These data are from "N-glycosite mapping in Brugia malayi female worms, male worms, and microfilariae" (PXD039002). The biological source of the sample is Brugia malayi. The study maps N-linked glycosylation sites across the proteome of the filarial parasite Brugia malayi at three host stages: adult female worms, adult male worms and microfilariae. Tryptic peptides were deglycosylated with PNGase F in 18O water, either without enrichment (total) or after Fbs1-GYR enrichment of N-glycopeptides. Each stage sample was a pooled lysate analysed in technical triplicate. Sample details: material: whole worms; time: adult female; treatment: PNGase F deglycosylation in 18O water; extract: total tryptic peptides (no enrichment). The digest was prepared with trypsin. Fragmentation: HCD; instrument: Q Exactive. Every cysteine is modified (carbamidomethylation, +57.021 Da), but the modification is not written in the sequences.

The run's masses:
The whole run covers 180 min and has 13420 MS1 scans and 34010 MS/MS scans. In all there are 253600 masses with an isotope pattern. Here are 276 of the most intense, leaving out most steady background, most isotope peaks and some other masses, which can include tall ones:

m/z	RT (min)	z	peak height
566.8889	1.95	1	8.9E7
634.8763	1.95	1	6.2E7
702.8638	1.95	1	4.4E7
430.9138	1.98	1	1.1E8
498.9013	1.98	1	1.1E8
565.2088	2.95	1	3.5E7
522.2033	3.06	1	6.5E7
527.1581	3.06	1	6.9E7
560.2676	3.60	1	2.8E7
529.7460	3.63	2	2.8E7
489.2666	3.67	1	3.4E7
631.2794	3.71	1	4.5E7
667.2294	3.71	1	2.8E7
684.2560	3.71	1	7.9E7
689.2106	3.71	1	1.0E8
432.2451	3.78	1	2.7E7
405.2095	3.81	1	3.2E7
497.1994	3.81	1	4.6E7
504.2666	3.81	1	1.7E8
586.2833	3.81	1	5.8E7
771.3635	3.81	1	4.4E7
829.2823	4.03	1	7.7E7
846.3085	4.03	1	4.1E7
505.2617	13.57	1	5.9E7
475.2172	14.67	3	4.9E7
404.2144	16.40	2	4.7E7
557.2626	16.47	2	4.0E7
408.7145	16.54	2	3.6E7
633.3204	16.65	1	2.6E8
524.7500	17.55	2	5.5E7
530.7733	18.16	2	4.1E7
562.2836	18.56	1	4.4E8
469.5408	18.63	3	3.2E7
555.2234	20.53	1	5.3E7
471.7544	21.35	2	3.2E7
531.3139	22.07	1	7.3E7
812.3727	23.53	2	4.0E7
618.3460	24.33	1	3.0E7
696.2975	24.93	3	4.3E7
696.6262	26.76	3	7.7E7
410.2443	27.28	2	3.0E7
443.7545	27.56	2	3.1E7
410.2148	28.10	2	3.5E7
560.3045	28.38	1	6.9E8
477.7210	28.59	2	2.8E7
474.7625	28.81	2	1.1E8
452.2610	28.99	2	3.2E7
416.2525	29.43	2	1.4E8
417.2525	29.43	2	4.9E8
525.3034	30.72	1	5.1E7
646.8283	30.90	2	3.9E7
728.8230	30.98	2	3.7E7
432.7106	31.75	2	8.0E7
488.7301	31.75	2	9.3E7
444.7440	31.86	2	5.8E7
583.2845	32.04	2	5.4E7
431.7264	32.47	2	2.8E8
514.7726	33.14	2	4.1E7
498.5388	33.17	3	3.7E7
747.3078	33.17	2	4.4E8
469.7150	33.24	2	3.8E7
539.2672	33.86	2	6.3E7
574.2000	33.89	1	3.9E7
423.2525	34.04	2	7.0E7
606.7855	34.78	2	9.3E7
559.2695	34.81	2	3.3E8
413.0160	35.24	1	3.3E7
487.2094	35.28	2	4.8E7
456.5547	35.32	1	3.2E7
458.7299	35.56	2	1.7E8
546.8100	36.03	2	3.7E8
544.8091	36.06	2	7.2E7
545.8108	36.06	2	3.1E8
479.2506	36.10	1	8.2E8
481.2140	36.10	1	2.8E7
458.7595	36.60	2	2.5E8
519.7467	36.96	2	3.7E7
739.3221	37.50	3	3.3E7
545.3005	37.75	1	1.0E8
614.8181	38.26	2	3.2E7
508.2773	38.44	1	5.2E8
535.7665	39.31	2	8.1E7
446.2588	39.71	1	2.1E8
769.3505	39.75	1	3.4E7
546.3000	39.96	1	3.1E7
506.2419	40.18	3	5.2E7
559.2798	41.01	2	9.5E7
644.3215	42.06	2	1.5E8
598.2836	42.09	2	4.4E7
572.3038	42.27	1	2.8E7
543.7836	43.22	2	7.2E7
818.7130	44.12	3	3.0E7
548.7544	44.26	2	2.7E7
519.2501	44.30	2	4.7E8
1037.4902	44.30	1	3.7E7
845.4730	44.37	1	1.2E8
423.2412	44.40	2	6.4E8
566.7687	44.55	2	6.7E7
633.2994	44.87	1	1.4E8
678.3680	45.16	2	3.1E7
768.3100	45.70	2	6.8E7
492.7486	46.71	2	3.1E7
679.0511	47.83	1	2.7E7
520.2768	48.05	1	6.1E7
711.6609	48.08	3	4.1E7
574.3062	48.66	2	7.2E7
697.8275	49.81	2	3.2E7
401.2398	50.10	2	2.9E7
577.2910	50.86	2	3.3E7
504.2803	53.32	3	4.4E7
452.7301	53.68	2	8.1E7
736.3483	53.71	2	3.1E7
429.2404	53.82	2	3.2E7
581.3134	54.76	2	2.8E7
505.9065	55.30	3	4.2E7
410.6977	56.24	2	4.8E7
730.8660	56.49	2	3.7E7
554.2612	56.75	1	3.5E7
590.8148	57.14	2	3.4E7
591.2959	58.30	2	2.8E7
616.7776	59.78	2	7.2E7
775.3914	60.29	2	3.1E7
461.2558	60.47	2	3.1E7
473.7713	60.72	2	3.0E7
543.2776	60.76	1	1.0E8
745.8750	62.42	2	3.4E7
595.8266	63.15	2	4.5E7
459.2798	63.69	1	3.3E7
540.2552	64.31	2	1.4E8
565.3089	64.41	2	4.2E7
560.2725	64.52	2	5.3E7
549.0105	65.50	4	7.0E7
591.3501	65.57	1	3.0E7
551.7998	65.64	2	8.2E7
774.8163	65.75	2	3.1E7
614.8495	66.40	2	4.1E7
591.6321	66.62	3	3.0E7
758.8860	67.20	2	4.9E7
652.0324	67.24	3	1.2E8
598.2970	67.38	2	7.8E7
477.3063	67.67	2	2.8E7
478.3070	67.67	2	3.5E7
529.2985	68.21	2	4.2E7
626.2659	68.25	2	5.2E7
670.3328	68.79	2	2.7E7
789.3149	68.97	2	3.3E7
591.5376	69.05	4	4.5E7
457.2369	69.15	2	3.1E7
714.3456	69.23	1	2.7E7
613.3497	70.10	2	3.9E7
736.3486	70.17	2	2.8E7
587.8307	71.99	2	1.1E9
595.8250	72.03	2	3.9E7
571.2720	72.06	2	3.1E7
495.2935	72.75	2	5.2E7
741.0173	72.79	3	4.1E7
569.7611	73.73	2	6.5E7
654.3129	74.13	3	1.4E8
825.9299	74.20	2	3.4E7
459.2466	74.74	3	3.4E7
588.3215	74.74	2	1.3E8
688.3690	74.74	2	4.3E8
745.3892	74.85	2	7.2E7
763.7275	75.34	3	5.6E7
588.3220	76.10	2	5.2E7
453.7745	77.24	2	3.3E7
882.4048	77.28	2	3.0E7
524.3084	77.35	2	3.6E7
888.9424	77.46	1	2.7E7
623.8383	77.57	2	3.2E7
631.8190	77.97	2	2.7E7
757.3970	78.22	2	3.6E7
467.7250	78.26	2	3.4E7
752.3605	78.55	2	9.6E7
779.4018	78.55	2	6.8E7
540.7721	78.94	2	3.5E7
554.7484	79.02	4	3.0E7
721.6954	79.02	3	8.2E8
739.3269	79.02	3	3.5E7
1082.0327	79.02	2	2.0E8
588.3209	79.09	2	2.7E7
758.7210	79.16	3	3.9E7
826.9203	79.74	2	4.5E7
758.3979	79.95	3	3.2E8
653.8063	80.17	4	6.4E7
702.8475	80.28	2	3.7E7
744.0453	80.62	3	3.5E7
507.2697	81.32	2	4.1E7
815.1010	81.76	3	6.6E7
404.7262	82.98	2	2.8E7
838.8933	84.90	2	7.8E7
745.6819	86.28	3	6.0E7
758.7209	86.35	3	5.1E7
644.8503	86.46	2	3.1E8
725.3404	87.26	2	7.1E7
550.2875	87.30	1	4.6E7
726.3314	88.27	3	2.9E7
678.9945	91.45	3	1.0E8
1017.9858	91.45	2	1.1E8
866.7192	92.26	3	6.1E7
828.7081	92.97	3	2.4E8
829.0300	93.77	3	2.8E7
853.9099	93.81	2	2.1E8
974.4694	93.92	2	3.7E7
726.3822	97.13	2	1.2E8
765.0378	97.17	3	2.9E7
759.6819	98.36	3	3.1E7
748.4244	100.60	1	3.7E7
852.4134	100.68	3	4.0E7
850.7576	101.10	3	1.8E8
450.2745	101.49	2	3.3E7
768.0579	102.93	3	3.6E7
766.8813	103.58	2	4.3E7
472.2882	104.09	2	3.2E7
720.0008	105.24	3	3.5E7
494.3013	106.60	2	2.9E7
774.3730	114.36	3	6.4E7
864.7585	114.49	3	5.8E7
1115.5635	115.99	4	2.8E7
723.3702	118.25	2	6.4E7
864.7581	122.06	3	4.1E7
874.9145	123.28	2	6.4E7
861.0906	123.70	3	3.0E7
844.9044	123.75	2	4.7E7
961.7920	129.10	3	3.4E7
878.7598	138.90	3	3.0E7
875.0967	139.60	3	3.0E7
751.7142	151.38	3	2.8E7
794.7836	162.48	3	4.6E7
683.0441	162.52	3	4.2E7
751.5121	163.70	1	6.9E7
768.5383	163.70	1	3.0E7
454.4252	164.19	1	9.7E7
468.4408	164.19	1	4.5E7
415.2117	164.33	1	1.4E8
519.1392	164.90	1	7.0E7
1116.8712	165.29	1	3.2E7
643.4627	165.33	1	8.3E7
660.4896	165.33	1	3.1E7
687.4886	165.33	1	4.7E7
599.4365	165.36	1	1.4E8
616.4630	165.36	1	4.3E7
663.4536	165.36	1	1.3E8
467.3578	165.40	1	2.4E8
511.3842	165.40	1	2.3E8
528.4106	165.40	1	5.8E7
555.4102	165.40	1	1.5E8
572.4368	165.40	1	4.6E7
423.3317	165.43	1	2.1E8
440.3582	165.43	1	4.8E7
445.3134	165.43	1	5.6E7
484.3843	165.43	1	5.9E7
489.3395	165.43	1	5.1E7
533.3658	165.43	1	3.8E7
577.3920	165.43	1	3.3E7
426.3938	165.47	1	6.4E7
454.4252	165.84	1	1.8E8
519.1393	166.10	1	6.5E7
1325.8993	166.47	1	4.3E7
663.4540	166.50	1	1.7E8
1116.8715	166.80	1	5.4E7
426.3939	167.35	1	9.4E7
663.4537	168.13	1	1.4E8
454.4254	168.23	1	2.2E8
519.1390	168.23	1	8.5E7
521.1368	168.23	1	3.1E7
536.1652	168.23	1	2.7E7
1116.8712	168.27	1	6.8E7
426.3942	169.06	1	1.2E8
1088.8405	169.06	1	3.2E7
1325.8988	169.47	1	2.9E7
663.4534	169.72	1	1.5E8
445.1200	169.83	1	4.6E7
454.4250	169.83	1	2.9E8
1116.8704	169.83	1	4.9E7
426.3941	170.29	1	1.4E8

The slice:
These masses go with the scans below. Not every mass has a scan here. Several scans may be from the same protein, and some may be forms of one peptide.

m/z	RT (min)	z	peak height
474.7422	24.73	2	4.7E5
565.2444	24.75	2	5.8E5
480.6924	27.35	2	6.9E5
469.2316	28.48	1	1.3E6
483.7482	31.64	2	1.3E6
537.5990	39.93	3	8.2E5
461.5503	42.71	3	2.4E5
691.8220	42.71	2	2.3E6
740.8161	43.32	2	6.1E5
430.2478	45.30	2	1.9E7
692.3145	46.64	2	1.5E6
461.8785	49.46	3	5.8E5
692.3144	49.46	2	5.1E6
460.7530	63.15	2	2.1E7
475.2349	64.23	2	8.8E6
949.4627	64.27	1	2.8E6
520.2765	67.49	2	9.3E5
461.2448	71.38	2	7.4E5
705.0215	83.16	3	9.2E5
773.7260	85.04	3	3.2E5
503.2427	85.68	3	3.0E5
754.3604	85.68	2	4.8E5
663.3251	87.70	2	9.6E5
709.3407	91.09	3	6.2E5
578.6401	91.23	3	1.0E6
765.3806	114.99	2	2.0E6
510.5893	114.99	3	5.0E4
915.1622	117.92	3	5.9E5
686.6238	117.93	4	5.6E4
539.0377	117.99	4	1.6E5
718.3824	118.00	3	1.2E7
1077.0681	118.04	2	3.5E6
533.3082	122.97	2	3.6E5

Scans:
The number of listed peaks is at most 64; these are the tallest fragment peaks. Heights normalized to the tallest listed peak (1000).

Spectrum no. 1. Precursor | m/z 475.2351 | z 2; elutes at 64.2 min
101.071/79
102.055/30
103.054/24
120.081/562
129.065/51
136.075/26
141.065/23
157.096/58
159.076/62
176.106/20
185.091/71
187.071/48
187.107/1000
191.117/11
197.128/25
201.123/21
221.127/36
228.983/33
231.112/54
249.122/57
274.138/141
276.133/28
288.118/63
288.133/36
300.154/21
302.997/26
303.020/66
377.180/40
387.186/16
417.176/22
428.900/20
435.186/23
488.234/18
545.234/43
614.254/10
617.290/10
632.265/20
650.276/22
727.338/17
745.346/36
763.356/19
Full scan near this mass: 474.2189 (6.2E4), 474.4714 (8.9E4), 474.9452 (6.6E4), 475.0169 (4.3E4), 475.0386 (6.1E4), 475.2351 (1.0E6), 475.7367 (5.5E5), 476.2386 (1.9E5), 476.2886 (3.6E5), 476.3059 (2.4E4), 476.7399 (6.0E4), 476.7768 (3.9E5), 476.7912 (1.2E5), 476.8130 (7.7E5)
Rank 1: GAFTGEISPA (confidence 0.99)
Source protein: Triosephosphate isomerase (bma-tpi-1, A0A0J9YA50)
Ion assignments:
ion	m/z
y2	187.11
imm. F	120.08
y3	274.14
a2	101.07
internal SP	185.09
internal TGE	288.12
internal TG	159.08
internal SP-28	157.10
internal FT	249.12
internal FT-18	231.11
b2	129.07
internal GE	187.07
b6-18	545.23
b4	377.18
internal FT-28	221.13
b8-18	745.35
imm. E	102.06
b3	276.13
internal FTGE	435.19
internal TG-18	141.07
internal IS	201.12
internal GEI	300.15
b8	763.36
internal GEIS	387.19

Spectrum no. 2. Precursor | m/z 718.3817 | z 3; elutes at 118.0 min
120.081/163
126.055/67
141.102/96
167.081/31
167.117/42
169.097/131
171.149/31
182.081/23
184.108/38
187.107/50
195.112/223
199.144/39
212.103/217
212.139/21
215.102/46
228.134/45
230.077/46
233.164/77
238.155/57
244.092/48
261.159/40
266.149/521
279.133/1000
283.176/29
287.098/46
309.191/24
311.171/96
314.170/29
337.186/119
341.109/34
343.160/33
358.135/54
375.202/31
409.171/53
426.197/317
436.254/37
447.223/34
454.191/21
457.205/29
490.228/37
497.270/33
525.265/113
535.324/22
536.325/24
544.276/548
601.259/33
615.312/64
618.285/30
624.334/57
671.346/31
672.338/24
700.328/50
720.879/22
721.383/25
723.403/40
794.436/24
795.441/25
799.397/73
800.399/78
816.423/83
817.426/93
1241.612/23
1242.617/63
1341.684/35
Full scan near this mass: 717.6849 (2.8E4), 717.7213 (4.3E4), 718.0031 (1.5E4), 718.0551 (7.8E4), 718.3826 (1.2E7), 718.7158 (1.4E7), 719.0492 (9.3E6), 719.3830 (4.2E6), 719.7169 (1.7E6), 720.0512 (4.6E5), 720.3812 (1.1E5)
Rank 1: FLNDGAVVPNVDVVVAPPAPY (confidence 0.99)
Source protein: Triosephosphate isomerase (bma-tpi-1, A0A0J9YA50)
Ion assignments:
ion	m/z
y2	279.13
y5	544.28
internal APP	266.15
internal PNVD	426.20
internal PP	195.11
internal PN	212.10
imm. F	120.08
internal AP	169.10
internal APPA	337.19
internal PNVDV	525.27
internal AP-28	141.10
internal VPN	311.17
b8	816.42
a2	233.16
b8-17	799.40
y6	615.31
internal PNVDVV	624.33
internal NDGA	358.14
b7-17	700.33
internal VD-28	187.11
internal DGA	244.09
internal ND	230.08
internal VD	215.10
internal NDG	287.10
internal LN	228.13
internal PP-28	167.12
b2	261.16
internal VV	199.14
internal PN-28	184.11
b4	490.23
y4	447.22
b6-17	601.26
internal LND	343.16
b3	375.20
internal VV-28	171.15
b6	618.29
internal VDV	314.17
y1	182.08
b12	1241.61

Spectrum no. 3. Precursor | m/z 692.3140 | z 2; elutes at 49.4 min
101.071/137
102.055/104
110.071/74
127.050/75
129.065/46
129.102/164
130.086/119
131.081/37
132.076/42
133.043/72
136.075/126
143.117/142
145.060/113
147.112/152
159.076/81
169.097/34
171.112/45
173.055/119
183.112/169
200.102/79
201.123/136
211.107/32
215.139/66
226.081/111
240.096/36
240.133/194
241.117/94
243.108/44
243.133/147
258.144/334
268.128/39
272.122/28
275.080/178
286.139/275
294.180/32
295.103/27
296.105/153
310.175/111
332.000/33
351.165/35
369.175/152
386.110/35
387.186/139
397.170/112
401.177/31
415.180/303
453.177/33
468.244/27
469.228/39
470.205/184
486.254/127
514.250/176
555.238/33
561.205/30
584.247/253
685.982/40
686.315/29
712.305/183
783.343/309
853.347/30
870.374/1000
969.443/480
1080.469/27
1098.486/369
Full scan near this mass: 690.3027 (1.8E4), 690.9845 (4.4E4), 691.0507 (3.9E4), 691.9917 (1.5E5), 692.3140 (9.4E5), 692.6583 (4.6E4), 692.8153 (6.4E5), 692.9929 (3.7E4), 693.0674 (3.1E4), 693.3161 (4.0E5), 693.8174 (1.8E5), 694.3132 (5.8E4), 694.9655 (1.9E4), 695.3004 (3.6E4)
Rank 1: N[Deamidated]GIEVSAQNCYK (confidence 0.99)
Source protein: Triosephosphate isomerase (bma-tpi-1, A0A0J9YA50)
Ion assignments:
ion	m/z
y7	870.37
y8	969.44
y9	1098.49
a3	258.14
y6	783.34
b4	415.18
b3	286.14
y4	584.25
y3	470.21
y5	712.31
internal NC	275.08
b5	514.25
y1-18	129.10
y1	147.11
internal IE	243.13
internal GI-28	143.12
a4	387.19
imm. Q	101.07
a5	486.25
imm. Y	136.08
b2	173.06
y1-17	130.09
a2	145.06
b4-18	397.17
y2	310.18
imm. E	102.06
internal SA	159.08
internal AQ	200.10
imm. C(cam)	133.04
internal IE-28	215.14
internal GI	171.11
internal QN	243.11
b3-18	268.13
internal SA-28	131.08
y3-17	453.18
internal SAQN	401.18
y7-17	853.35
y9-18	1080.47

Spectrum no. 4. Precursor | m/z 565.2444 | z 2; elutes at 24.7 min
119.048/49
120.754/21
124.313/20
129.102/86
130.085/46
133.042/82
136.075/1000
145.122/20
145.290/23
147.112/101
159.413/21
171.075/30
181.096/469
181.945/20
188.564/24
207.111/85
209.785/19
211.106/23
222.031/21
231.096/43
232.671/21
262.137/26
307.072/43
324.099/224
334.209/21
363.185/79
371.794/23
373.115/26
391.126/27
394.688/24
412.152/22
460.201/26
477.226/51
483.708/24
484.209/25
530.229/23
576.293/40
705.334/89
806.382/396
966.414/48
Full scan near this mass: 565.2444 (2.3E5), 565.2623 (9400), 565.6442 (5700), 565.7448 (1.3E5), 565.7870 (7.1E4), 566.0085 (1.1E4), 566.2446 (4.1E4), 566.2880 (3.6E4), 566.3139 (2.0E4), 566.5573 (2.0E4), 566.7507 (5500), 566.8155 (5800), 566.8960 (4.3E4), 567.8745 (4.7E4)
Rank 1: YCTEVNTDK (confidence 0.99)
Source protein: Bm3368, isoform a (Bm3368, A0A0J9XWM0)
Ion assignments:
ion	m/z
imm. Y	136.08
y7	806.38
b2	324.10
y1	147.11
y6	705.33
y1-18	129.10
imm. C(cam)	133.04
y3	363.19
y4	477.23
y8	966.41
y1-17	130.09
internal TE	231.10
y5	576.29
internal CTE	391.13
y4-17	460.20
internal CTE-18	373.12
y2	262.14
y8^2+ 13C	484.21
y8^2+	483.71
y7-18^2+	394.69

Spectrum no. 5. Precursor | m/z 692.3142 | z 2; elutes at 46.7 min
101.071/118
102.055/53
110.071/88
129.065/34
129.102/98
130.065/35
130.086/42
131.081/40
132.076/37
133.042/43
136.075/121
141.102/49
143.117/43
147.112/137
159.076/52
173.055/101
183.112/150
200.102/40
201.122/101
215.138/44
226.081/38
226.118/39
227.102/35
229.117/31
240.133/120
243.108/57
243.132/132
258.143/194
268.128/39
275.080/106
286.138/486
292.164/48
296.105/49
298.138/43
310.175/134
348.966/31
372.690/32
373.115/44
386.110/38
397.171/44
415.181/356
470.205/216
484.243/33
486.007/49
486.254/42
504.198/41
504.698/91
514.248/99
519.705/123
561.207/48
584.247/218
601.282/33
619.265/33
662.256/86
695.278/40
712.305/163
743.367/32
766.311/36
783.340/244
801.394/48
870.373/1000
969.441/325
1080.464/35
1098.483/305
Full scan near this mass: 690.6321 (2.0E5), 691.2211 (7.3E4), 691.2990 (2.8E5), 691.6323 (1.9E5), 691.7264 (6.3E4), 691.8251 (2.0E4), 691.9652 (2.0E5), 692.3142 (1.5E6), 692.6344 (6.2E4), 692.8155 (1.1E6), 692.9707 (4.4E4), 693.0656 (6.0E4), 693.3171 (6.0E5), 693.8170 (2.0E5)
Same precursor as scan 3, but 3 min earlier. Shared peaks include scan 3's y2, y3, y4, y5, y6, y7, y8 and y9.
Rank 1: N[Deamidated]GIEVSAQNCYK (confidence 0.99)
Source protein: Triosephosphate isomerase (bma-tpi-1, A0A0J9YA50)
Ion assignments:
ion	m/z
y7	870.37
b3	286.14
b4	415.18
y8	969.44
y9	1098.48
y6	783.34
y4	584.25
y3	470.21
a3	258.14
y5	712.31
y1	147.11
y2	310.18
internal IE	243.13
imm. Y	136.08
imm. Q	101.07
internal NC	275.08
b2	173.06
internal EV-28	201.12
b5	514.25
y1-18	129.10
internal QN	243.11
imm. E	102.06
internal SA	159.08
y2-18	292.16
internal IE-28	215.14
b4-18	397.17
imm. C(cam)	133.04
y1-17	130.09
a5	486.25
internal SA-28	131.08
y5-17	695.28
internal AQ	200.10
b3-18	268.13
y6-17	766.31
y9-18	1080.46
b6	601.28
internal EV	229.12

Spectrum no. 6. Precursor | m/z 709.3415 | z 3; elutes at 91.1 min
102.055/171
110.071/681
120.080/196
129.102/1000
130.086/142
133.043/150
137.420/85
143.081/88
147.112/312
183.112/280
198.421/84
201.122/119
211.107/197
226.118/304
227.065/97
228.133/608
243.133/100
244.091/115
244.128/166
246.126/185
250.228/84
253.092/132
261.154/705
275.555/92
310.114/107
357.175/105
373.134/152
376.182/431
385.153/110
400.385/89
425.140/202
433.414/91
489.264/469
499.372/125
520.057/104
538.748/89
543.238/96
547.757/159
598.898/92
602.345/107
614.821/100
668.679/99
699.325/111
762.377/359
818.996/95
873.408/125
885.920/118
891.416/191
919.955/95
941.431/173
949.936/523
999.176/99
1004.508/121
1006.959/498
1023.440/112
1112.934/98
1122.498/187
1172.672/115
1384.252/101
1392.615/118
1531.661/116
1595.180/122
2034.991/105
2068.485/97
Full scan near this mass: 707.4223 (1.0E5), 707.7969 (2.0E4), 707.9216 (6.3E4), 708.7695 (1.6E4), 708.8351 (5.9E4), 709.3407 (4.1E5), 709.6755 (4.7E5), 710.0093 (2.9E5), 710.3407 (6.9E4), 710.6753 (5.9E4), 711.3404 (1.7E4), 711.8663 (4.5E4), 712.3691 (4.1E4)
Rank 1: INEEIDHGDVLECLLDNK (confidence 0.99)
Source protein: Bm3368, isoform a (Bm3368, A0A0J9XWM0)
Ion assignments:
ion	m/z
y1-18	129.10
y2	261.15
imm. H	110.07
b2	228.13
y16^2+	949.94
y17^2+	1006.96
y4	489.26
y3	376.18
y6	762.38
y1	147.11
internal DHGD	425.14
b2-17	211.11
y7	891.42
b10	1122.50
y16-17^2+	941.43
imm. E	102.06
y2-17	244.13
internal NEE	373.13
imm. C(cam)	133.04
y1-17	130.09
internal DH	253.09
y7-18	873.41
y8	1004.51
internal NE	244.09
b9	1023.44
internal DHG	310.11
y5	602.35
b3	357.18
internal EI	243.13

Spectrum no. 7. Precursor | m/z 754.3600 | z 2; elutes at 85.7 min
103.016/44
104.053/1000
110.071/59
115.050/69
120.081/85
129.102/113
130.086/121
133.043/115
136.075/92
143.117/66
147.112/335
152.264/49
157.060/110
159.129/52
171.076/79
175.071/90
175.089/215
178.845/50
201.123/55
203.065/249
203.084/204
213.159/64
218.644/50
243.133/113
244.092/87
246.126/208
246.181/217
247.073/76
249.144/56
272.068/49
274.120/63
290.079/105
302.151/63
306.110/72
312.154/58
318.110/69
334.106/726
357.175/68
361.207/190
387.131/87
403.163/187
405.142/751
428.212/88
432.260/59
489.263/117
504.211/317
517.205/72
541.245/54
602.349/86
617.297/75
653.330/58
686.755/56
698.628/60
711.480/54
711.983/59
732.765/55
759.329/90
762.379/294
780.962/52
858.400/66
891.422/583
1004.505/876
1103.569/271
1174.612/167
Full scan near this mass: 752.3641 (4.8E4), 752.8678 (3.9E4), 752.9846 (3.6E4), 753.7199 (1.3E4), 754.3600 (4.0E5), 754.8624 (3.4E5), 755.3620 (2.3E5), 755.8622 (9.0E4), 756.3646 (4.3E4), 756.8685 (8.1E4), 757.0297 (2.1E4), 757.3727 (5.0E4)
Rank 1: SDMAVLECLQDVK (confidence 0.99)
Source protein: Bm3368, isoform a (Bm3368, A0A0J9XWM0)
Ion assignments:
ion	m/z
imm. M	104.05
y8	1004.51
b4	405.14
b3	334.11
y7	891.42
y1	147.11
b5	504.21
y6	762.38
y9	1103.57
b2	203.07
y2	246.18
internal MA-28	175.09
internal CL-28	246.13
internal MA	203.08
y3	361.21
internal LEC	403.16
y10	1174.61
y1-17	130.09
y4	489.26
imm. C(cam)	133.04
internal LE	243.13
y1-18	129.10
internal EC	290.08
a2	175.07
internal QD	244.09
b4-18	387.13
y5	602.35
internal DM	247.07
b6	617.30
a3	306.11
internal CLQD	517.21
internal DMA	318.11
internal LQD	357.18
internal VL	213.16
internal CL	274.12
internal MAV	302.15
y11^2+	653.33
internal EC-18	272.07

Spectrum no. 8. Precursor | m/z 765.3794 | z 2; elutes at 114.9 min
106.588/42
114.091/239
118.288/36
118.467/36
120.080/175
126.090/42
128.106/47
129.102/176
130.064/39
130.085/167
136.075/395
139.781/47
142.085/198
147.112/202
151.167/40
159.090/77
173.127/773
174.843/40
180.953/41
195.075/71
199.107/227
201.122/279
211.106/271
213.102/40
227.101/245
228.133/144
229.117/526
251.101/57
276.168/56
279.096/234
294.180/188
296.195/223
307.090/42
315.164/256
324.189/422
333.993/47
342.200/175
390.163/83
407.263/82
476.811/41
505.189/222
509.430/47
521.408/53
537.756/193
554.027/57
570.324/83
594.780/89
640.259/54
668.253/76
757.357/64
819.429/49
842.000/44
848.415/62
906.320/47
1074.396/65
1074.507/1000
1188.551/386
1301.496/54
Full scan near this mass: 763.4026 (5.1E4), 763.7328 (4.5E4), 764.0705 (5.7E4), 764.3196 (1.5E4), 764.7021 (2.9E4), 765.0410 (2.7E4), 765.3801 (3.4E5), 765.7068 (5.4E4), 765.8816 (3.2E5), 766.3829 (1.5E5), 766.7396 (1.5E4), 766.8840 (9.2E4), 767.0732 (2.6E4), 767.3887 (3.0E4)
Rank 1: [Acetyl]-VSINPEYDYLFK (confidence 0.99)
Source protein: BMA-RAB-1 (bma-rab-1, A0A0H5S8N4)
Ion assignments:
ion	m/z
y8	1074.51
b2	229.12
b3-18	324.19
imm. Y	136.08
y9	1188.55
a2	201.12
b2-18	211.11
internal SIN	315.16
internal PE	227.10
a1	114.09
internal YD	279.10
internal PE-28	199.11
internal PEYD	505.19
y1	147.11
b1	142.09
y8^2+	537.76
y2	294.18
y1-18	129.10
b3	342.20
imm. F	120.08
y1-17	130.09
internal IN	228.13
y9^2+	594.78
internal PEY	390.16
y4	570.32
y3	407.26
internal PEYDY	668.25
y6	848.42
internal YD-28	251.10
y2-18	276.17

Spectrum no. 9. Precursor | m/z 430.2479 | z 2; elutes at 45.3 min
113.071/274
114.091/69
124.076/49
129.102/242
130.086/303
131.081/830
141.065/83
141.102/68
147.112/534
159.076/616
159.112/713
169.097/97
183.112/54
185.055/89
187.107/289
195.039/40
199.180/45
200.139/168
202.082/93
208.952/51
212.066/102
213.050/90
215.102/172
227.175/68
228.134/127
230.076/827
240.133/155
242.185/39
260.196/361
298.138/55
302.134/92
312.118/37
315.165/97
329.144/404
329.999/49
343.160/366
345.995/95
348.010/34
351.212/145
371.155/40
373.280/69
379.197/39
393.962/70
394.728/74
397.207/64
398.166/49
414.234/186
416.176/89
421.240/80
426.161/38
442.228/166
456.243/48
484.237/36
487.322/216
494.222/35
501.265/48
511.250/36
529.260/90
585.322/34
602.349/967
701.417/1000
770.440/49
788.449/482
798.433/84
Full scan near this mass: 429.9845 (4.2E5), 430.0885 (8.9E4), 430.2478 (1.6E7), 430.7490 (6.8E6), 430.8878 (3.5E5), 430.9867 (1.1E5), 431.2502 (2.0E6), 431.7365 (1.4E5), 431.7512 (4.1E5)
Rank 1: ASVDNIIK (confidence 0.99)
Source protein: Triosephosphate isomerase (bma-tpi-1, A0A0J9YA50)
Ion assignments:
ion	m/z
y6	701.42
y5	602.35
a2	131.08
internal DN	230.08
internal SV-28	159.11
b2	159.08
y1	147.11
y7	788.45
internal VDN	329.14
internal DNI	343.16
y2	260.20
y1-17	130.09
internal SV	187.11
y1-18	129.10
y4	487.32
internal VD	215.10
internal NI-28	200.14
internal VDNI	442.23
b3-18	240.13
y6^2+	351.21
internal NI	228.13
internal SV-18	169.10
internal DN-28	202.08
internal SVD	302.13
internal SVDN	416.18
b2-18	141.07
parent-18^2+	421.24
y7^2+	394.73
y3	373.28
internal II	227.18
y7-18	770.44
internal DNII	456.24
internal II-28	199.18
y2-18	242.19
y5-17	585.32

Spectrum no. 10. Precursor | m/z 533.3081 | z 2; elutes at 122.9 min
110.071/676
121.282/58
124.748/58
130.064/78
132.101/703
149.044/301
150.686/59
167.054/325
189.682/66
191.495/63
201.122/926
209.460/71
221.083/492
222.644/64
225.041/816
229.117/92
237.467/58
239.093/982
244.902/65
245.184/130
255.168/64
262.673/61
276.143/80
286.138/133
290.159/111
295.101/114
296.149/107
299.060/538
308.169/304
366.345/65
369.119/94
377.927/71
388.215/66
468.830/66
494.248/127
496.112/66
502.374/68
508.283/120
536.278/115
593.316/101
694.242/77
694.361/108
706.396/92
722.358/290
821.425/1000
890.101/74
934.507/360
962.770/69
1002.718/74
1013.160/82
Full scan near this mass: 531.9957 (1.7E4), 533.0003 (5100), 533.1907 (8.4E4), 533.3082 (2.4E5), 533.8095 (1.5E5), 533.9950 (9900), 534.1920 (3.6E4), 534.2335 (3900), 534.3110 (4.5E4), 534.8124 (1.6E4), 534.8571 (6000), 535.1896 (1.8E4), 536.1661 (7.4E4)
Rank 1: DLGLHWVIL (confidence 0.99)
Source protein: Triosephosphate isomerase (bma-tpi-1, A0A0J9YA50)
Ion assignments:
ion	m/z
b7	821.43
a2	201.12
y1	132.10
imm. H	110.07
b8	934.51
internal GLH	308.17
b6	722.36
b3	286.14
y2	245.18
internal GLHW	494.25
a5	508.28
b5	536.28
a6	694.36
b2	229.12

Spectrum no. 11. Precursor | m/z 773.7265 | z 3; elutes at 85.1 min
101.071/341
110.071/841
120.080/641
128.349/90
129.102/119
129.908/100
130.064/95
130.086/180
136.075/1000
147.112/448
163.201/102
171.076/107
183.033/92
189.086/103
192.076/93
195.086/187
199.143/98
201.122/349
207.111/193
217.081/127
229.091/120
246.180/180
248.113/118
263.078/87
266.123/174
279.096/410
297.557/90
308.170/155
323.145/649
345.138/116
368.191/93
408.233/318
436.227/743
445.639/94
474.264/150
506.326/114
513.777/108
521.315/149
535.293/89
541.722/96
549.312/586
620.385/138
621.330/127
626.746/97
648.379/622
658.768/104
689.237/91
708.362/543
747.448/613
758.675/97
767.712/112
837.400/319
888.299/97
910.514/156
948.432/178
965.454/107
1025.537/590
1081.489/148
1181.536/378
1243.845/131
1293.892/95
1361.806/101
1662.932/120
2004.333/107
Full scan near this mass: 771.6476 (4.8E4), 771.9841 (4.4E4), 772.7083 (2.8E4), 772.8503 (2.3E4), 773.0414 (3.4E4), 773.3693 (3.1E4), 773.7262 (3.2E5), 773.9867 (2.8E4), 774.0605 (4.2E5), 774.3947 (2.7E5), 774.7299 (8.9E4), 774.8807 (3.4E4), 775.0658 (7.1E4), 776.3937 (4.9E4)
Rank 1: GAHGIIVVYDITDQESFNNVK (confidence 0.99)
Source protein: BMA-RAB-1 (bma-rab-1, A0A0H5S8N4)
Ion assignments:
ion	m/z
imm. Y	136.08
imm. H	110.07
b5	436.23
b4	323.15
imm. F	120.08
b7	648.38
b8	747.45
b10	1025.54
b6	549.31
y6	708.36
y1	147.11
internal YD	279.10
y10	1181.54
a2	101.07
y7	837.40
a5	408.23
internal HG	195.09
y1-17	130.09
y2	246.18
y8-17	948.43
b3	266.12
b9	910.51
internal HGI	308.17
y4	474.26
a6	521.32
a7	620.39
y5	621.33
internal TD	217.08
internal NN	229.09
y1-18	129.10
b3-18	248.11
internal TDQ	345.14
parent-18^3+	767.71
y8	965.45
internal TD-28	189.09
internal VV	199.14

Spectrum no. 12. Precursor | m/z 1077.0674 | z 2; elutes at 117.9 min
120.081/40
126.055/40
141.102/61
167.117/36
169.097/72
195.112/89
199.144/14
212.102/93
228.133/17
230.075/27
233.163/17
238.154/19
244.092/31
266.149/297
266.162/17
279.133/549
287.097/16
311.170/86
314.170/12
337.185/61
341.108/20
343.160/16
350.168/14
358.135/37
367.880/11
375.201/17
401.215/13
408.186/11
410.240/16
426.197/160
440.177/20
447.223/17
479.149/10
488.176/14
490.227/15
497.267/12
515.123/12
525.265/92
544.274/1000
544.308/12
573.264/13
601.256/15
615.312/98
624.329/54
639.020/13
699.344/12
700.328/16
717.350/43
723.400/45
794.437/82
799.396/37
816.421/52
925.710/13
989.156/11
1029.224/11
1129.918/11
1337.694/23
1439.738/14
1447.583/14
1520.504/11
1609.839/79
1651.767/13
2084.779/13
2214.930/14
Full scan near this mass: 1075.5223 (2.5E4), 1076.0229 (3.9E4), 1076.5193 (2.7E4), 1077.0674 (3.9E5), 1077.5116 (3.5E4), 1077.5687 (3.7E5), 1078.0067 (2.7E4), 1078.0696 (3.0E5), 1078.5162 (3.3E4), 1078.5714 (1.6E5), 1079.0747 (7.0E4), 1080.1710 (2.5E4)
Same neutral mass as scan 2, in a different charge state and at about the same time. Shared peaks include that scan's b3, b4, b8, y2, y4, y5 and y6.
Rank 1: FLNDGAVVPNVDVVVAPPAPY (confidence 0.99)
Source protein: Triosephosphate isomerase (bma-tpi-1, A0A0J9YA50)
Ion assignments:
ion	m/z
y5	544.27
y2	279.13
internal APP	266.15
internal PNVD	426.20
y6	615.31
internal PN	212.10
internal PNVDV	525.27
internal PP	195.11
internal VPN	311.17
b16	1609.84
internal AP	169.10
internal AP-28	141.10
internal APPA	337.19
internal PNVDVV	624.33
b8	816.42
b7	717.35
imm. F	120.08
internal NDGA	358.14
b8-17	799.40
internal PP-28	167.12
internal DGA	244.09
internal ND	230.08
y13	1337.69
a2	233.16
y4	447.22
internal LN	228.13
b3	375.20
internal LND	343.16
b7-17	700.33
internal NDG	287.10
internal VVPN	410.24
b6-17	601.26
b4	490.23
b14	1439.74
internal VV	199.14
y3	350.17
b7-18	699.34
internal VDV	314.17

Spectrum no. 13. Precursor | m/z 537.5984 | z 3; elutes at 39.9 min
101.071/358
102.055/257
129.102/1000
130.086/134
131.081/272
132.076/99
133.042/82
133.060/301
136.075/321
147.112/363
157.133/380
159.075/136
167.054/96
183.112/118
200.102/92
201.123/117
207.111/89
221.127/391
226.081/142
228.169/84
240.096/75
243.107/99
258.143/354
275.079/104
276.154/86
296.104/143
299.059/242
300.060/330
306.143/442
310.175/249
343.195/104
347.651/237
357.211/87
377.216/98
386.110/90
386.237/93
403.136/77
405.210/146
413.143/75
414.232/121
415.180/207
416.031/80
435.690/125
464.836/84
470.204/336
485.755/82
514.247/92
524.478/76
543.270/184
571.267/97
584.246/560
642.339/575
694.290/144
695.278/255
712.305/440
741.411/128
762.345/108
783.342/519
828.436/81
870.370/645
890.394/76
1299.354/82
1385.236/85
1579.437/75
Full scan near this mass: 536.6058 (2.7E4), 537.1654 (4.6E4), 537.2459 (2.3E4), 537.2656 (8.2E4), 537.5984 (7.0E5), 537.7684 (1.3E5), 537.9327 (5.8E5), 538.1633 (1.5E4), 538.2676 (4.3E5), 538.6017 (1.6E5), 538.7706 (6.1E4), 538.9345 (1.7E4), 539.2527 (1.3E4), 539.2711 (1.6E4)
Compared with scan 5, this peptide measures about 227.16 Da heavier. Shared peaks include that scan's y1, y2, y3, y4, y5, y6 and y7. Moved by the same mass: scan 5's b4 to 642.34 (b6 here), b5 to 741.41 (b7 here), b6 to 828.44 (b8 here).
Rank 1: VKN[Deamidated]GIEVSAQNCYK (confidence 0.98)
Source protein: Triosephosphate isomerase (bma-tpi-1, A0A0J9YA50)
Ion assignments:
ion	m/z
y1-18	129.10
y7	870.37
b6	642.34
y4	584.25
y6	783.34
y5	712.31
y1	147.11
imm. Q	101.07
internal VSA	258.14
y3	470.20
imm. Y	136.08
imm. E	102.06
y5-17	695.28
y2	310.18
internal N[Deamidated]GIE	415.18
y1-17	130.09
b7	741.41
y7^2+	435.69
internal KN[Deamidated]GI	414.23
b3	343.20
b2	228.17
imm. C(cam)	133.04
b8	828.44
internal QNC	403.14

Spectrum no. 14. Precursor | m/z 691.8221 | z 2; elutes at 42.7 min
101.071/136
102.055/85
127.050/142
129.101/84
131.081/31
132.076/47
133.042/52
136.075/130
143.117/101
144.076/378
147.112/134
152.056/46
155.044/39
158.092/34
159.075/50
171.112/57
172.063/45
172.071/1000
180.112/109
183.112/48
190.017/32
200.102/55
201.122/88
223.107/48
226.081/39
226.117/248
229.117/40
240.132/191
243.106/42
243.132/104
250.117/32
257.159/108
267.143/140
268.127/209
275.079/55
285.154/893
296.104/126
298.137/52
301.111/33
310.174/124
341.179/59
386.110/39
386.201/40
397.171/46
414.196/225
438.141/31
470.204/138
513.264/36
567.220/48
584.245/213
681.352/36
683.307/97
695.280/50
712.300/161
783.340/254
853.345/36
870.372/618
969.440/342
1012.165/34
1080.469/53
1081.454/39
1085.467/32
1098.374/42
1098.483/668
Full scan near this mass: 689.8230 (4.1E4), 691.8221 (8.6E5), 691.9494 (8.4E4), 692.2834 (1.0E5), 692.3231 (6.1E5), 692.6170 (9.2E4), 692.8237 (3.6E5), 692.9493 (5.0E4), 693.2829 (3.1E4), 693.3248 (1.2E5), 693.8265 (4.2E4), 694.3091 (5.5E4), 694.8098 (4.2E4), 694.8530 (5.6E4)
Against scan 3, this peptide measures about 0.98 Da lighter. The peaks in common include that scan's y2, y3, y4, y5, y6, y7, y8 and y9. Shifted by that mass: that scan's b2 to 172.07, b3 to 285.15, b4 to 414.20, b5 to 513.26.
Rank 1: NGIEVSAQNCYK (confidence 0.99)
Source protein: Triosephosphate isomerase (bma-tpi-1, A0A0J9YA50)
Ion assignments:
ion	m/z
b2	172.07
b3	285.15
y9	1098.48
y7	870.37
a2	144.08
y8	969.44
y6	783.34
b4	414.20
y4	584.25
b3-17	268.13
y5	712.30
b3-18	267.14
y3	470.20
imm. Q	101.07
y1	147.11
imm. Y	136.08
y2	310.17
a3	257.16
internal IE	243.13
internal GI-28	143.12
parent-17^2+	683.31
internal EV-28	201.12
imm. E	102.06
y1-18	129.10
internal GI	171.11
internal NC	275.08
internal AQ	200.10
y9-18	1080.47
imm. C(cam)	133.04
y5-17	695.28
internal SA	159.08
y4-17	567.22
b4-17	397.17
internal QN	243.11
a4	386.20
internal EV	229.12
b2-17	155.04
y9-17	1081.45
y7-17	853.35
b5	513.26
internal SA-28	131.08
internal NCY	438.14

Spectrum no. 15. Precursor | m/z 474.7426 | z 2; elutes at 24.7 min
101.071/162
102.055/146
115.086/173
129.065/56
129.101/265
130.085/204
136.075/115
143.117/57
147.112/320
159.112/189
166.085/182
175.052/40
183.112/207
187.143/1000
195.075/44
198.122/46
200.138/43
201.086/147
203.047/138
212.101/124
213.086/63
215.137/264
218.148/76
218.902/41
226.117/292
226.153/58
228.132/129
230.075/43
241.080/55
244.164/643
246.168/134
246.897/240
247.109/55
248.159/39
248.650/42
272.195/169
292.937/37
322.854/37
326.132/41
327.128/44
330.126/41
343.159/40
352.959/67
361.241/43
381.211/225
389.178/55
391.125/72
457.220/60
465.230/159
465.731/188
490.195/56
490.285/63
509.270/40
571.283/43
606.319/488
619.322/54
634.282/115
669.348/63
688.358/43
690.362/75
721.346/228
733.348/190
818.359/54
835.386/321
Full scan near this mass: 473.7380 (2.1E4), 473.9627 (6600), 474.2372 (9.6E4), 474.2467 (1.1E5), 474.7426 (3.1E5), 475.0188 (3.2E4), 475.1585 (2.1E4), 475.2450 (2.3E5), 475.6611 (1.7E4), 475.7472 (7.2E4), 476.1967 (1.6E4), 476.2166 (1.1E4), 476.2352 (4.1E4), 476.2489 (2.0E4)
Rank 1: INDPQYAK (confidence 0.99)
Source protein: Bm3368, isoform a (Bm3368, A0A0J9XWM0)
Ion assignments:
ion	m/z
y5	606.32
y7	835.39
y1	147.11
y1-18	129.10
y6	721.35
y3	381.21
y1-17	130.09
parent-18^2+	465.73
imm. Q	101.07
b2	228.13
imm. Y	136.08
y2	218.15
internal PQY	389.18
y7-17	818.36
internal NDP	327.13
a2	200.14
b3-17	326.13
y4	509.27
b3	343.16

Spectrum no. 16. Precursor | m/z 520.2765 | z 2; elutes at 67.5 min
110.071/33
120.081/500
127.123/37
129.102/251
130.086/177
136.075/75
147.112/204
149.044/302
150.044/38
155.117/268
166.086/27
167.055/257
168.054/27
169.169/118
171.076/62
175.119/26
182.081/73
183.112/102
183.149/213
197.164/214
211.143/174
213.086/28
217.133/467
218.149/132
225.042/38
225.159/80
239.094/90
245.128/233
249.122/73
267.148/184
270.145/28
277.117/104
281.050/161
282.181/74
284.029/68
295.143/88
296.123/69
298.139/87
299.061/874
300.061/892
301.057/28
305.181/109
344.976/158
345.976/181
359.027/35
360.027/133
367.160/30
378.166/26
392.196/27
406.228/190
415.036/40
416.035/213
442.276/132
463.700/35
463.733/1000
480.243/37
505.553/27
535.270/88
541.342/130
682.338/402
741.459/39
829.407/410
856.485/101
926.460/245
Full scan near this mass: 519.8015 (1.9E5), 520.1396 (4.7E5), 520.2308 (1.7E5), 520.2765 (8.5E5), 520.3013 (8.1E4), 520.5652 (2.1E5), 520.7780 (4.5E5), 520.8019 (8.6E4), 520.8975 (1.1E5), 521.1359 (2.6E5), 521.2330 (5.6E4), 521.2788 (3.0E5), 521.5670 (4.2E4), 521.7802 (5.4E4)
Rank 1: IPFFETSAK (confidence 0.99)
Source protein: a variant or close relative of BMA-RAB-1 (bma-rab-1, A0A0H5S8N4)
Ion assignments:
ion	m/z
y8^2+	463.73
imm. F	120.08
y7	829.41
y6	682.34
y1-18	129.10
y8	926.46
a2	183.15
y1	147.11
y4	406.23
y1-17	130.09
b2	211.14
y2	218.15
y3	305.18
y5	535.27
internal PFF	392.20
internal FET	378.17

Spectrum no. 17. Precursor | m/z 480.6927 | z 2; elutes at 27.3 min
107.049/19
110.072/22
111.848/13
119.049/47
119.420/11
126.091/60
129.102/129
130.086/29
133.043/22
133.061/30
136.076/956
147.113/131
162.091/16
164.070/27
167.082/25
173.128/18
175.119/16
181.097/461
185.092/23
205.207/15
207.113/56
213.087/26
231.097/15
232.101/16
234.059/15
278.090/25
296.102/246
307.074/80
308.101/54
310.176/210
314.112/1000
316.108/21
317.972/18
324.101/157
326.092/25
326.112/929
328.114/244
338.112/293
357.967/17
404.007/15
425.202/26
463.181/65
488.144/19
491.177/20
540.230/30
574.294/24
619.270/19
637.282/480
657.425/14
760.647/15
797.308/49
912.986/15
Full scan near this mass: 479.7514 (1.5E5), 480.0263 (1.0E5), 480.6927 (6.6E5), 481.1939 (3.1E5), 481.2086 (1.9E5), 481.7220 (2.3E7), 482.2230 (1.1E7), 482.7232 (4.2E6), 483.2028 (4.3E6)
Rank 1: YCPDDYK (confidence 0.99)
Source protein: Bm3368, isoform a (Bm3368, A0A0J9XWM0)
Ion assignments:
ion	m/z
imm. Y	136.08
y5	637.28
internal PDD	328.11
y2	310.18
b2	324.10
y1	147.11
y1-18	129.10
y6	797.31
y4	540.23
y1-17	130.09
y3	425.20
imm. C(cam)	133.04
internal PDDY	491.18
internal CPDD	488.14
y5-18	619.27

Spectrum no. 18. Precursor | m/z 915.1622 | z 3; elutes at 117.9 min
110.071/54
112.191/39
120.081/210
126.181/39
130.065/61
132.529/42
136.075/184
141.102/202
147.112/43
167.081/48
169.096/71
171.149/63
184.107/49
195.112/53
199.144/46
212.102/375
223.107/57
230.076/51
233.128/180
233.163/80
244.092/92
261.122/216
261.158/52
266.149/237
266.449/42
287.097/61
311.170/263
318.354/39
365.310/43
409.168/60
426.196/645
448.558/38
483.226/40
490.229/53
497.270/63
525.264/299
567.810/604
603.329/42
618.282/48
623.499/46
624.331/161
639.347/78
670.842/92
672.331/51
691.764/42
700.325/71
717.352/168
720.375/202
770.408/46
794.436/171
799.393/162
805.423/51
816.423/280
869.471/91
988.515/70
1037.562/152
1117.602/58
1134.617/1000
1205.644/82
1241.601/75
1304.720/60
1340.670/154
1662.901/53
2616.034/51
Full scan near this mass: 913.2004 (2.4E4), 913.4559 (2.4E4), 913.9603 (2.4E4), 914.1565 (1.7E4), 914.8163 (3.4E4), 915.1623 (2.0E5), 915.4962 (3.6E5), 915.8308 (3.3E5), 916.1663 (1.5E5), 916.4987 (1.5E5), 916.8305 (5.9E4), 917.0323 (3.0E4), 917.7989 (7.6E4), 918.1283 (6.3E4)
Relative to scan 2, this peptide measures about 590.34 Da heavier. Shared peaks include that scan's b2, b4, b6, b8 and b12. Moved by the same mass: scan 2's y2 to 869.47 (y7 here), y4 to 1037.56 (y9 here), y5 to 1134.62 (y10 here), y6 to 1205.64 (y11 here).
Rank 1: FLNDGAVVPNVDVVVAPPAPYLSYVK (confidence 0.99)
Source protein: Triosephosphate isomerase (bma-tpi-1, A0A0J9YA50)
Ion assignments:
ion	m/z
y10	1134.62
internal PNVD	426.20
y10^2+	567.81
internal PN	212.10
internal PNVDV	525.26
b8	816.42
internal VPN	311.17
internal APP	266.15
internal PY	261.12
imm. F	120.08
internal AP-28	141.10
imm. Y	136.08
internal PY-28	233.13
b7	717.35
b8-17	799.39
internal PNVDVV	624.33
b13	1340.67
y9	1037.56
internal DGA	244.09
y7	869.47
y11	1205.64
a2	233.16
internal PPAPYL	639.35
b12	1241.60
internal AP	169.10
b7-17	700.33
internal VV-28	171.15
internal NDG	287.10
y12	1304.72
y10-17	1117.60
internal PP	195.11
b4	490.23
b2	261.16
internal ND	230.08
internal PN-28	184.11
b6	618.28
internal VV	199.14
y1	147.11
y11^2+	603.33

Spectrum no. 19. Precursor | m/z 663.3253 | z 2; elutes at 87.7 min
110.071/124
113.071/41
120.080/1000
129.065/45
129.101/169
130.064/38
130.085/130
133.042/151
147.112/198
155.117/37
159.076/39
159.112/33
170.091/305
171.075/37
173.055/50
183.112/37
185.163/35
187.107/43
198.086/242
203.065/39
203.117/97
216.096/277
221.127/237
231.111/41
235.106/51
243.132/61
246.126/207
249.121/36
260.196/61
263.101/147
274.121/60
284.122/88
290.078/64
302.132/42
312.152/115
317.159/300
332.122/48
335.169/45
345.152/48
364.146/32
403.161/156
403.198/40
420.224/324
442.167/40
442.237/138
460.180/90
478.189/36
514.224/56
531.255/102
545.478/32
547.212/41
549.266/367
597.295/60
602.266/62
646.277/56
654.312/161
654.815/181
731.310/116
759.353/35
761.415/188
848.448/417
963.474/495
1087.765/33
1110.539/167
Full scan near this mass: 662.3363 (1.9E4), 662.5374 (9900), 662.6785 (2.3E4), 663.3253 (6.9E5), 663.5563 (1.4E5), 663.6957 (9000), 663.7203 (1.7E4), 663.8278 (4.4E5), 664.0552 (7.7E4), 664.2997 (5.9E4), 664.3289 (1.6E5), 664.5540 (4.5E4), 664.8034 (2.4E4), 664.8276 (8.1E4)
Rank 1: GGTFDSVLECLK (confidence 0.99)
Source protein: Bm3368, isoform a (Bm3368, A0A0J9XWM0)
Ion assignments:
ion	m/z
imm. F	120.08
y8	963.47
y7	848.45
y4	549.27
y3	420.22
b3	216.10
b3-18	198.09
internal TF-28	221.13
internal CL-28	246.13
y1	147.11
y6	761.42
parent-18^2+ 13C	654.82
y1-18	129.10
y9	1110.54
parent-18^2+	654.31
internal LEC	403.16
imm. C(cam)	133.04
internal FD	263.10
y1-17	130.09
y4-18	531.26
b5-18	460.18
internal DSV-18	284.12
internal EC	290.08
internal LE	243.13
y2	260.20
internal CL	274.12
y10-18^2+	597.30
b7-18	646.28
internal FD-28	235.11
b4-18	345.15
internal SV	187.11
internal DSV	302.13
internal TF-18	231.11
b6-18	547.21
y3-17	403.20
internal GT	159.08
internal DS	203.07
b5	478.19
internal TF	249.12
internal SV-28	159.11
internal TFD	364.15

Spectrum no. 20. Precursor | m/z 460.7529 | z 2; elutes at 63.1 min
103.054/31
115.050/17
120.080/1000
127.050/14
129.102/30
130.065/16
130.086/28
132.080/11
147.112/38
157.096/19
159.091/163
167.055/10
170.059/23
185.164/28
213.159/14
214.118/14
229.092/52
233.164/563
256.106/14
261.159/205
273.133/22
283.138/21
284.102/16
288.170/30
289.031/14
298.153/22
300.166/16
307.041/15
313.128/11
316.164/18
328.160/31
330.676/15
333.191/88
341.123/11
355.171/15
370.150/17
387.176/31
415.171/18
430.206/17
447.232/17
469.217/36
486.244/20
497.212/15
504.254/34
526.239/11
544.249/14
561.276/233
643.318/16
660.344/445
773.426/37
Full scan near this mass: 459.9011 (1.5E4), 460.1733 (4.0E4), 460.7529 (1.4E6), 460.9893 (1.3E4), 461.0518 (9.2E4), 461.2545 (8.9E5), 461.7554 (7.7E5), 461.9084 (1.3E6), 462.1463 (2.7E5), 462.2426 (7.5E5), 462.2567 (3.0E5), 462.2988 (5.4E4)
Rank 1: FLVGGNWK (confidence 0.99)
Source protein: Triosephosphate isomerase (bma-tpi-1, A0A0J9YA50)
Ion assignments:
ion	m/z
imm. F	120.08
a2	233.16
y6	660.34
y5	561.28
b2	261.16
imm. W	159.09
y2	333.19
internal GGN	229.09
y1	147.11
y7	773.43
y4	504.25
internal VGGN	328.16
y1-18	129.10
internal LV-28	185.16
y1-17	130.09
y4-18	486.24
internal VG	157.10
y2-17	316.16
internal GGNW	415.17
y3	447.23
internal GG	115.05
y3-17	430.21
y6-17	643.32
y6^2+	330.68
y5-17	544.25
internal LV	213.16
internal VGG	214.12

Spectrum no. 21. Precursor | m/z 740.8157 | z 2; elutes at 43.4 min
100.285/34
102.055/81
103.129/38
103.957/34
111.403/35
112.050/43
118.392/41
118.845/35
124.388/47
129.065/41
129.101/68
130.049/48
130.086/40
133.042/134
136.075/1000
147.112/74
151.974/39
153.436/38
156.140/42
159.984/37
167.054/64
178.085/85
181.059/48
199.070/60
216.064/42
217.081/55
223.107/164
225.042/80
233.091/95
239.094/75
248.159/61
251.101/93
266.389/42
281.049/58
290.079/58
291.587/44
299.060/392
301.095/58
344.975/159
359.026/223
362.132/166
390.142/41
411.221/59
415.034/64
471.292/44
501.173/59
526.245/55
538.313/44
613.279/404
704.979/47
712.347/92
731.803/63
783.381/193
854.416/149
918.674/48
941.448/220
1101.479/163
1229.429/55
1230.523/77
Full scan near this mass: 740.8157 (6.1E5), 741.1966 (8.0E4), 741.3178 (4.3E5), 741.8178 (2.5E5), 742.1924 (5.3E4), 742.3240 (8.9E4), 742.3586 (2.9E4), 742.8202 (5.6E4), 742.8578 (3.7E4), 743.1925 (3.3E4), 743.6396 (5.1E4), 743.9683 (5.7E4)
Rank 1: YSECSAAVSDYTK (confidence 0.99)
Source protein: Bm3368, isoform a (Bm3368, A0A0J9XWM0)
Ion assignments:
ion	m/z
imm. Y	136.08
y5	613.28
y9	941.45
y7	783.38
b3-18	362.13
a2	223.11
y10	1101.48
y8	854.42
imm. C(cam)	133.04
b2-18	233.09
b2	251.10
y6	712.35
imm. E	102.06
y11	1230.52
y1	147.11
y1-18	129.10
parent-18^2+	731.80
y2	248.16
internal SE-18	199.07
y3	411.22
internal EC	290.08
y4	526.25
internal SE	217.08
internal CSAA	390.14
y1-17	130.09

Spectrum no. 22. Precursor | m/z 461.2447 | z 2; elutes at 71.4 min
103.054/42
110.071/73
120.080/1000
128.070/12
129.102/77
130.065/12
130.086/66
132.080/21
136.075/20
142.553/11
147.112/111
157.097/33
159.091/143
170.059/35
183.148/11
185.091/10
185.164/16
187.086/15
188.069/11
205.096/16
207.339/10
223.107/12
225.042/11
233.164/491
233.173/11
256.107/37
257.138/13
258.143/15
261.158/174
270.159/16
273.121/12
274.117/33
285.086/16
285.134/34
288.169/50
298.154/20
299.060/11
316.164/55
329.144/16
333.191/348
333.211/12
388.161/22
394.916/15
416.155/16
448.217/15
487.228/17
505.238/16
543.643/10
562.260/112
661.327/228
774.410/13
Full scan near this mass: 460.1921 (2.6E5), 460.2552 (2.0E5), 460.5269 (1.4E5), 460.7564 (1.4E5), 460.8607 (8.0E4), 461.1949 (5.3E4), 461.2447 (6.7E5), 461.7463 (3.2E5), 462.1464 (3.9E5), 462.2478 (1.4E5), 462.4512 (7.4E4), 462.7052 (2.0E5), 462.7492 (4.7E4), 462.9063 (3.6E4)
Compared with scan 20, this peptide measures about 0.98 Da heavier. The peaks in common include that scan's b2, y1 and y2. Shifted by that mass: scan 20's y3 to 448.22, y4 to 505.24, y5 to 562.26, y6 to 661.33, y7 to 774.41.
Rank 1: FLVGGN[Deamidated]WK (confidence 0.99)
Source protein: Triosephosphate isomerase (bma-tpi-1, A0A0J9YA50)
Ion assignments:
ion	m/z
imm. F	120.08
a2	233.16
y2	333.19
y6	661.33
b2	261.16
imm. W	159.09
y5	562.26
y1	147.11
y1-18	129.10
y1-17	130.09
y2-17	316.16
internal VG	157.10
y4-18	487.23
internal VGGN[Deamidated]	329.14
y4	505.24
internal GGN[Deamidated]W	416.16
y3	448.22
y7	774.41
y5-17^2+	273.12

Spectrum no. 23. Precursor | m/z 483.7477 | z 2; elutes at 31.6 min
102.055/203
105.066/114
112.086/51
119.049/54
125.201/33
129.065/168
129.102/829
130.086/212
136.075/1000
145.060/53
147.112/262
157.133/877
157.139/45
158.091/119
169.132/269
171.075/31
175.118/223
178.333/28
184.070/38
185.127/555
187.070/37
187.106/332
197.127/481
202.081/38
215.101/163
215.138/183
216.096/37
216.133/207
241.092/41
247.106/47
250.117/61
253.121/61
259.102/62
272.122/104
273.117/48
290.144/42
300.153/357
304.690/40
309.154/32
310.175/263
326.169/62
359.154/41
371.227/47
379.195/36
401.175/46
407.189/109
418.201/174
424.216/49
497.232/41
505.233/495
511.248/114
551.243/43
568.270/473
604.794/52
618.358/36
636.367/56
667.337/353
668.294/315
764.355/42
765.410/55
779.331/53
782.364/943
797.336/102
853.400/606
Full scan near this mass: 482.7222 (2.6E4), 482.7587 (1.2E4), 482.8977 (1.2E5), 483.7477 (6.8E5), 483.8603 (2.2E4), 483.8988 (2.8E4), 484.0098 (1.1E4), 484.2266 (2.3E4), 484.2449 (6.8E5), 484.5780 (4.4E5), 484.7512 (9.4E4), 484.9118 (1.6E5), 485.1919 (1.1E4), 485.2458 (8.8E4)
Rank 1: IADVGSNYK (confidence 0.99)
Source protein: Bm3368, isoform a (Bm3368, A0A0J9XWM0)
Ion assignments:
ion	m/z
imm. Y	136.08
y7	782.36
a2	157.13
y1-18	129.10
y8	853.40
b2	185.13
y5	568.27
b3	300.15
y6	667.34
internal DV-28	187.11
y2	310.18
y1	147.11
y1-17	130.09
y8-18^2+	418.20
internal DV	215.10
y4	511.25
y3-17	407.19
internal DVG	272.12
internal GSN	259.10
internal GS	145.06
y3	424.22
y5-17	551.24
y7-18	764.36
internal DVGS	359.15
internal GSN-18	241.09
internal SN-18	184.07
internal SN	202.08
internal AD	187.07

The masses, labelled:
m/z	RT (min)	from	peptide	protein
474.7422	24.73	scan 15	INDPQYAK	Bm3368, isoform a (A0A0J9XWM0)
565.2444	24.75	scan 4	YCTEVNTDK	Bm3368, isoform a (A0A0J9XWM0)
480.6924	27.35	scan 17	YCPDDYK	Bm3368, isoform a (A0A0J9XWM0)
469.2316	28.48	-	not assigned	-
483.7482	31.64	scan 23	IADVGSNYK	Bm3368, isoform a (A0A0J9XWM0)
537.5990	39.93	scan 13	VKN[Deamidated]GIEVSAQNCYK	bma-tpi-1
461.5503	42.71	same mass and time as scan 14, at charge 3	NGIEVSAQNCYK	bma-tpi-1
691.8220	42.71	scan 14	NGIEVSAQNCYK	bma-tpi-1
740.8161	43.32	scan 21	YSECSAAVSDYTK	Bm3368, isoform a (A0A0J9XWM0)
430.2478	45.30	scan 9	ASVDNIIK	bma-tpi-1
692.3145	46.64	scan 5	N[Deamidated]GIEVSAQNCYK	bma-tpi-1
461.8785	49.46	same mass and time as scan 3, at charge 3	N[Deamidated]GIEVSAQNCYK	bma-tpi-1
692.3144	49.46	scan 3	N[Deamidated]GIEVSAQNCYK	bma-tpi-1
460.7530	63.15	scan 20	FLVGGNWK	bma-tpi-1
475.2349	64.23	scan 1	GAFTGEISPA	bma-tpi-1
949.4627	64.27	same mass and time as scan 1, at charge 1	GAFTGEISPA	bma-tpi-1
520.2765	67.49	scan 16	IPFFETSAK	a variant or close relative of bma-rab-1
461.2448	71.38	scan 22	FLVGGN[Deamidated]WK	bma-tpi-1
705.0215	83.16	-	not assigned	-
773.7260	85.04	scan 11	GAHGIIVVYDITDQESFNNVK	bma-rab-1
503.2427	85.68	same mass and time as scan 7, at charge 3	SDMAVLECLQDVK	Bm3368, isoform a (A0A0J9XWM0)
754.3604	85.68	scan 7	SDMAVLECLQDVK	Bm3368, isoform a (A0A0J9XWM0)
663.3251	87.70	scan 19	GGTFDSVLECLK	Bm3368, isoform a (A0A0J9XWM0)
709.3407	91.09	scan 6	INEEIDHGDVLECLLDNK	Bm3368, isoform a (A0A0J9XWM0)
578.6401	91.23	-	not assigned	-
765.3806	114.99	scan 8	[Acetyl]-VSINPEYDYLFK	bma-rab-1
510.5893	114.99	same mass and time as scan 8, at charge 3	[Acetyl]-VSINPEYDYLFK	bma-rab-1
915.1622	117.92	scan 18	FLNDGAVVPNVDVVVAPPAPYLSYVK	bma-tpi-1
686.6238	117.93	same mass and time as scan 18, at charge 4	FLNDGAVVPNVDVVVAPPAPYLSYVK	bma-tpi-1
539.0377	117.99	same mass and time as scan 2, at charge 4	FLNDGAVVPNVDVVVAPPAPY	bma-tpi-1
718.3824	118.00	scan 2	FLNDGAVVPNVDVVVAPPAPY	bma-tpi-1
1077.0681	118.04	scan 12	FLNDGAVVPNVDVVVAPPAPY	bma-tpi-1
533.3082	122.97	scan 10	DLGLHWVIL	bma-tpi-1

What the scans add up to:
- Scans 1, 2, 3, 5, 9, 10, 12, 13, 14, 18, 20 and 22: 8 peptides of Triosephosphate isomerase (bma-tpi-1, A0A0J9YA50). These scans cover residues 5-12, 18-51, 54-67, 71-80 and 84-92 of its 247 residues.
- Scans 4, 6, 7, 15, 17, 19, 21 and 23: 8 peptides of Bm3368, isoform a (Bm3368, A0A0J9XWM0). These scans cover residues 105-117, 479-487, 662-674, 702-719, 760-768, 951-957, 959-966 and 1035-1046 of its 1195 residues.
- Scans 8, 11 and 16: 3 peptides of BMA-RAB-1 (bma-rab-1, A0A0H5S8N4) or of its close relatives.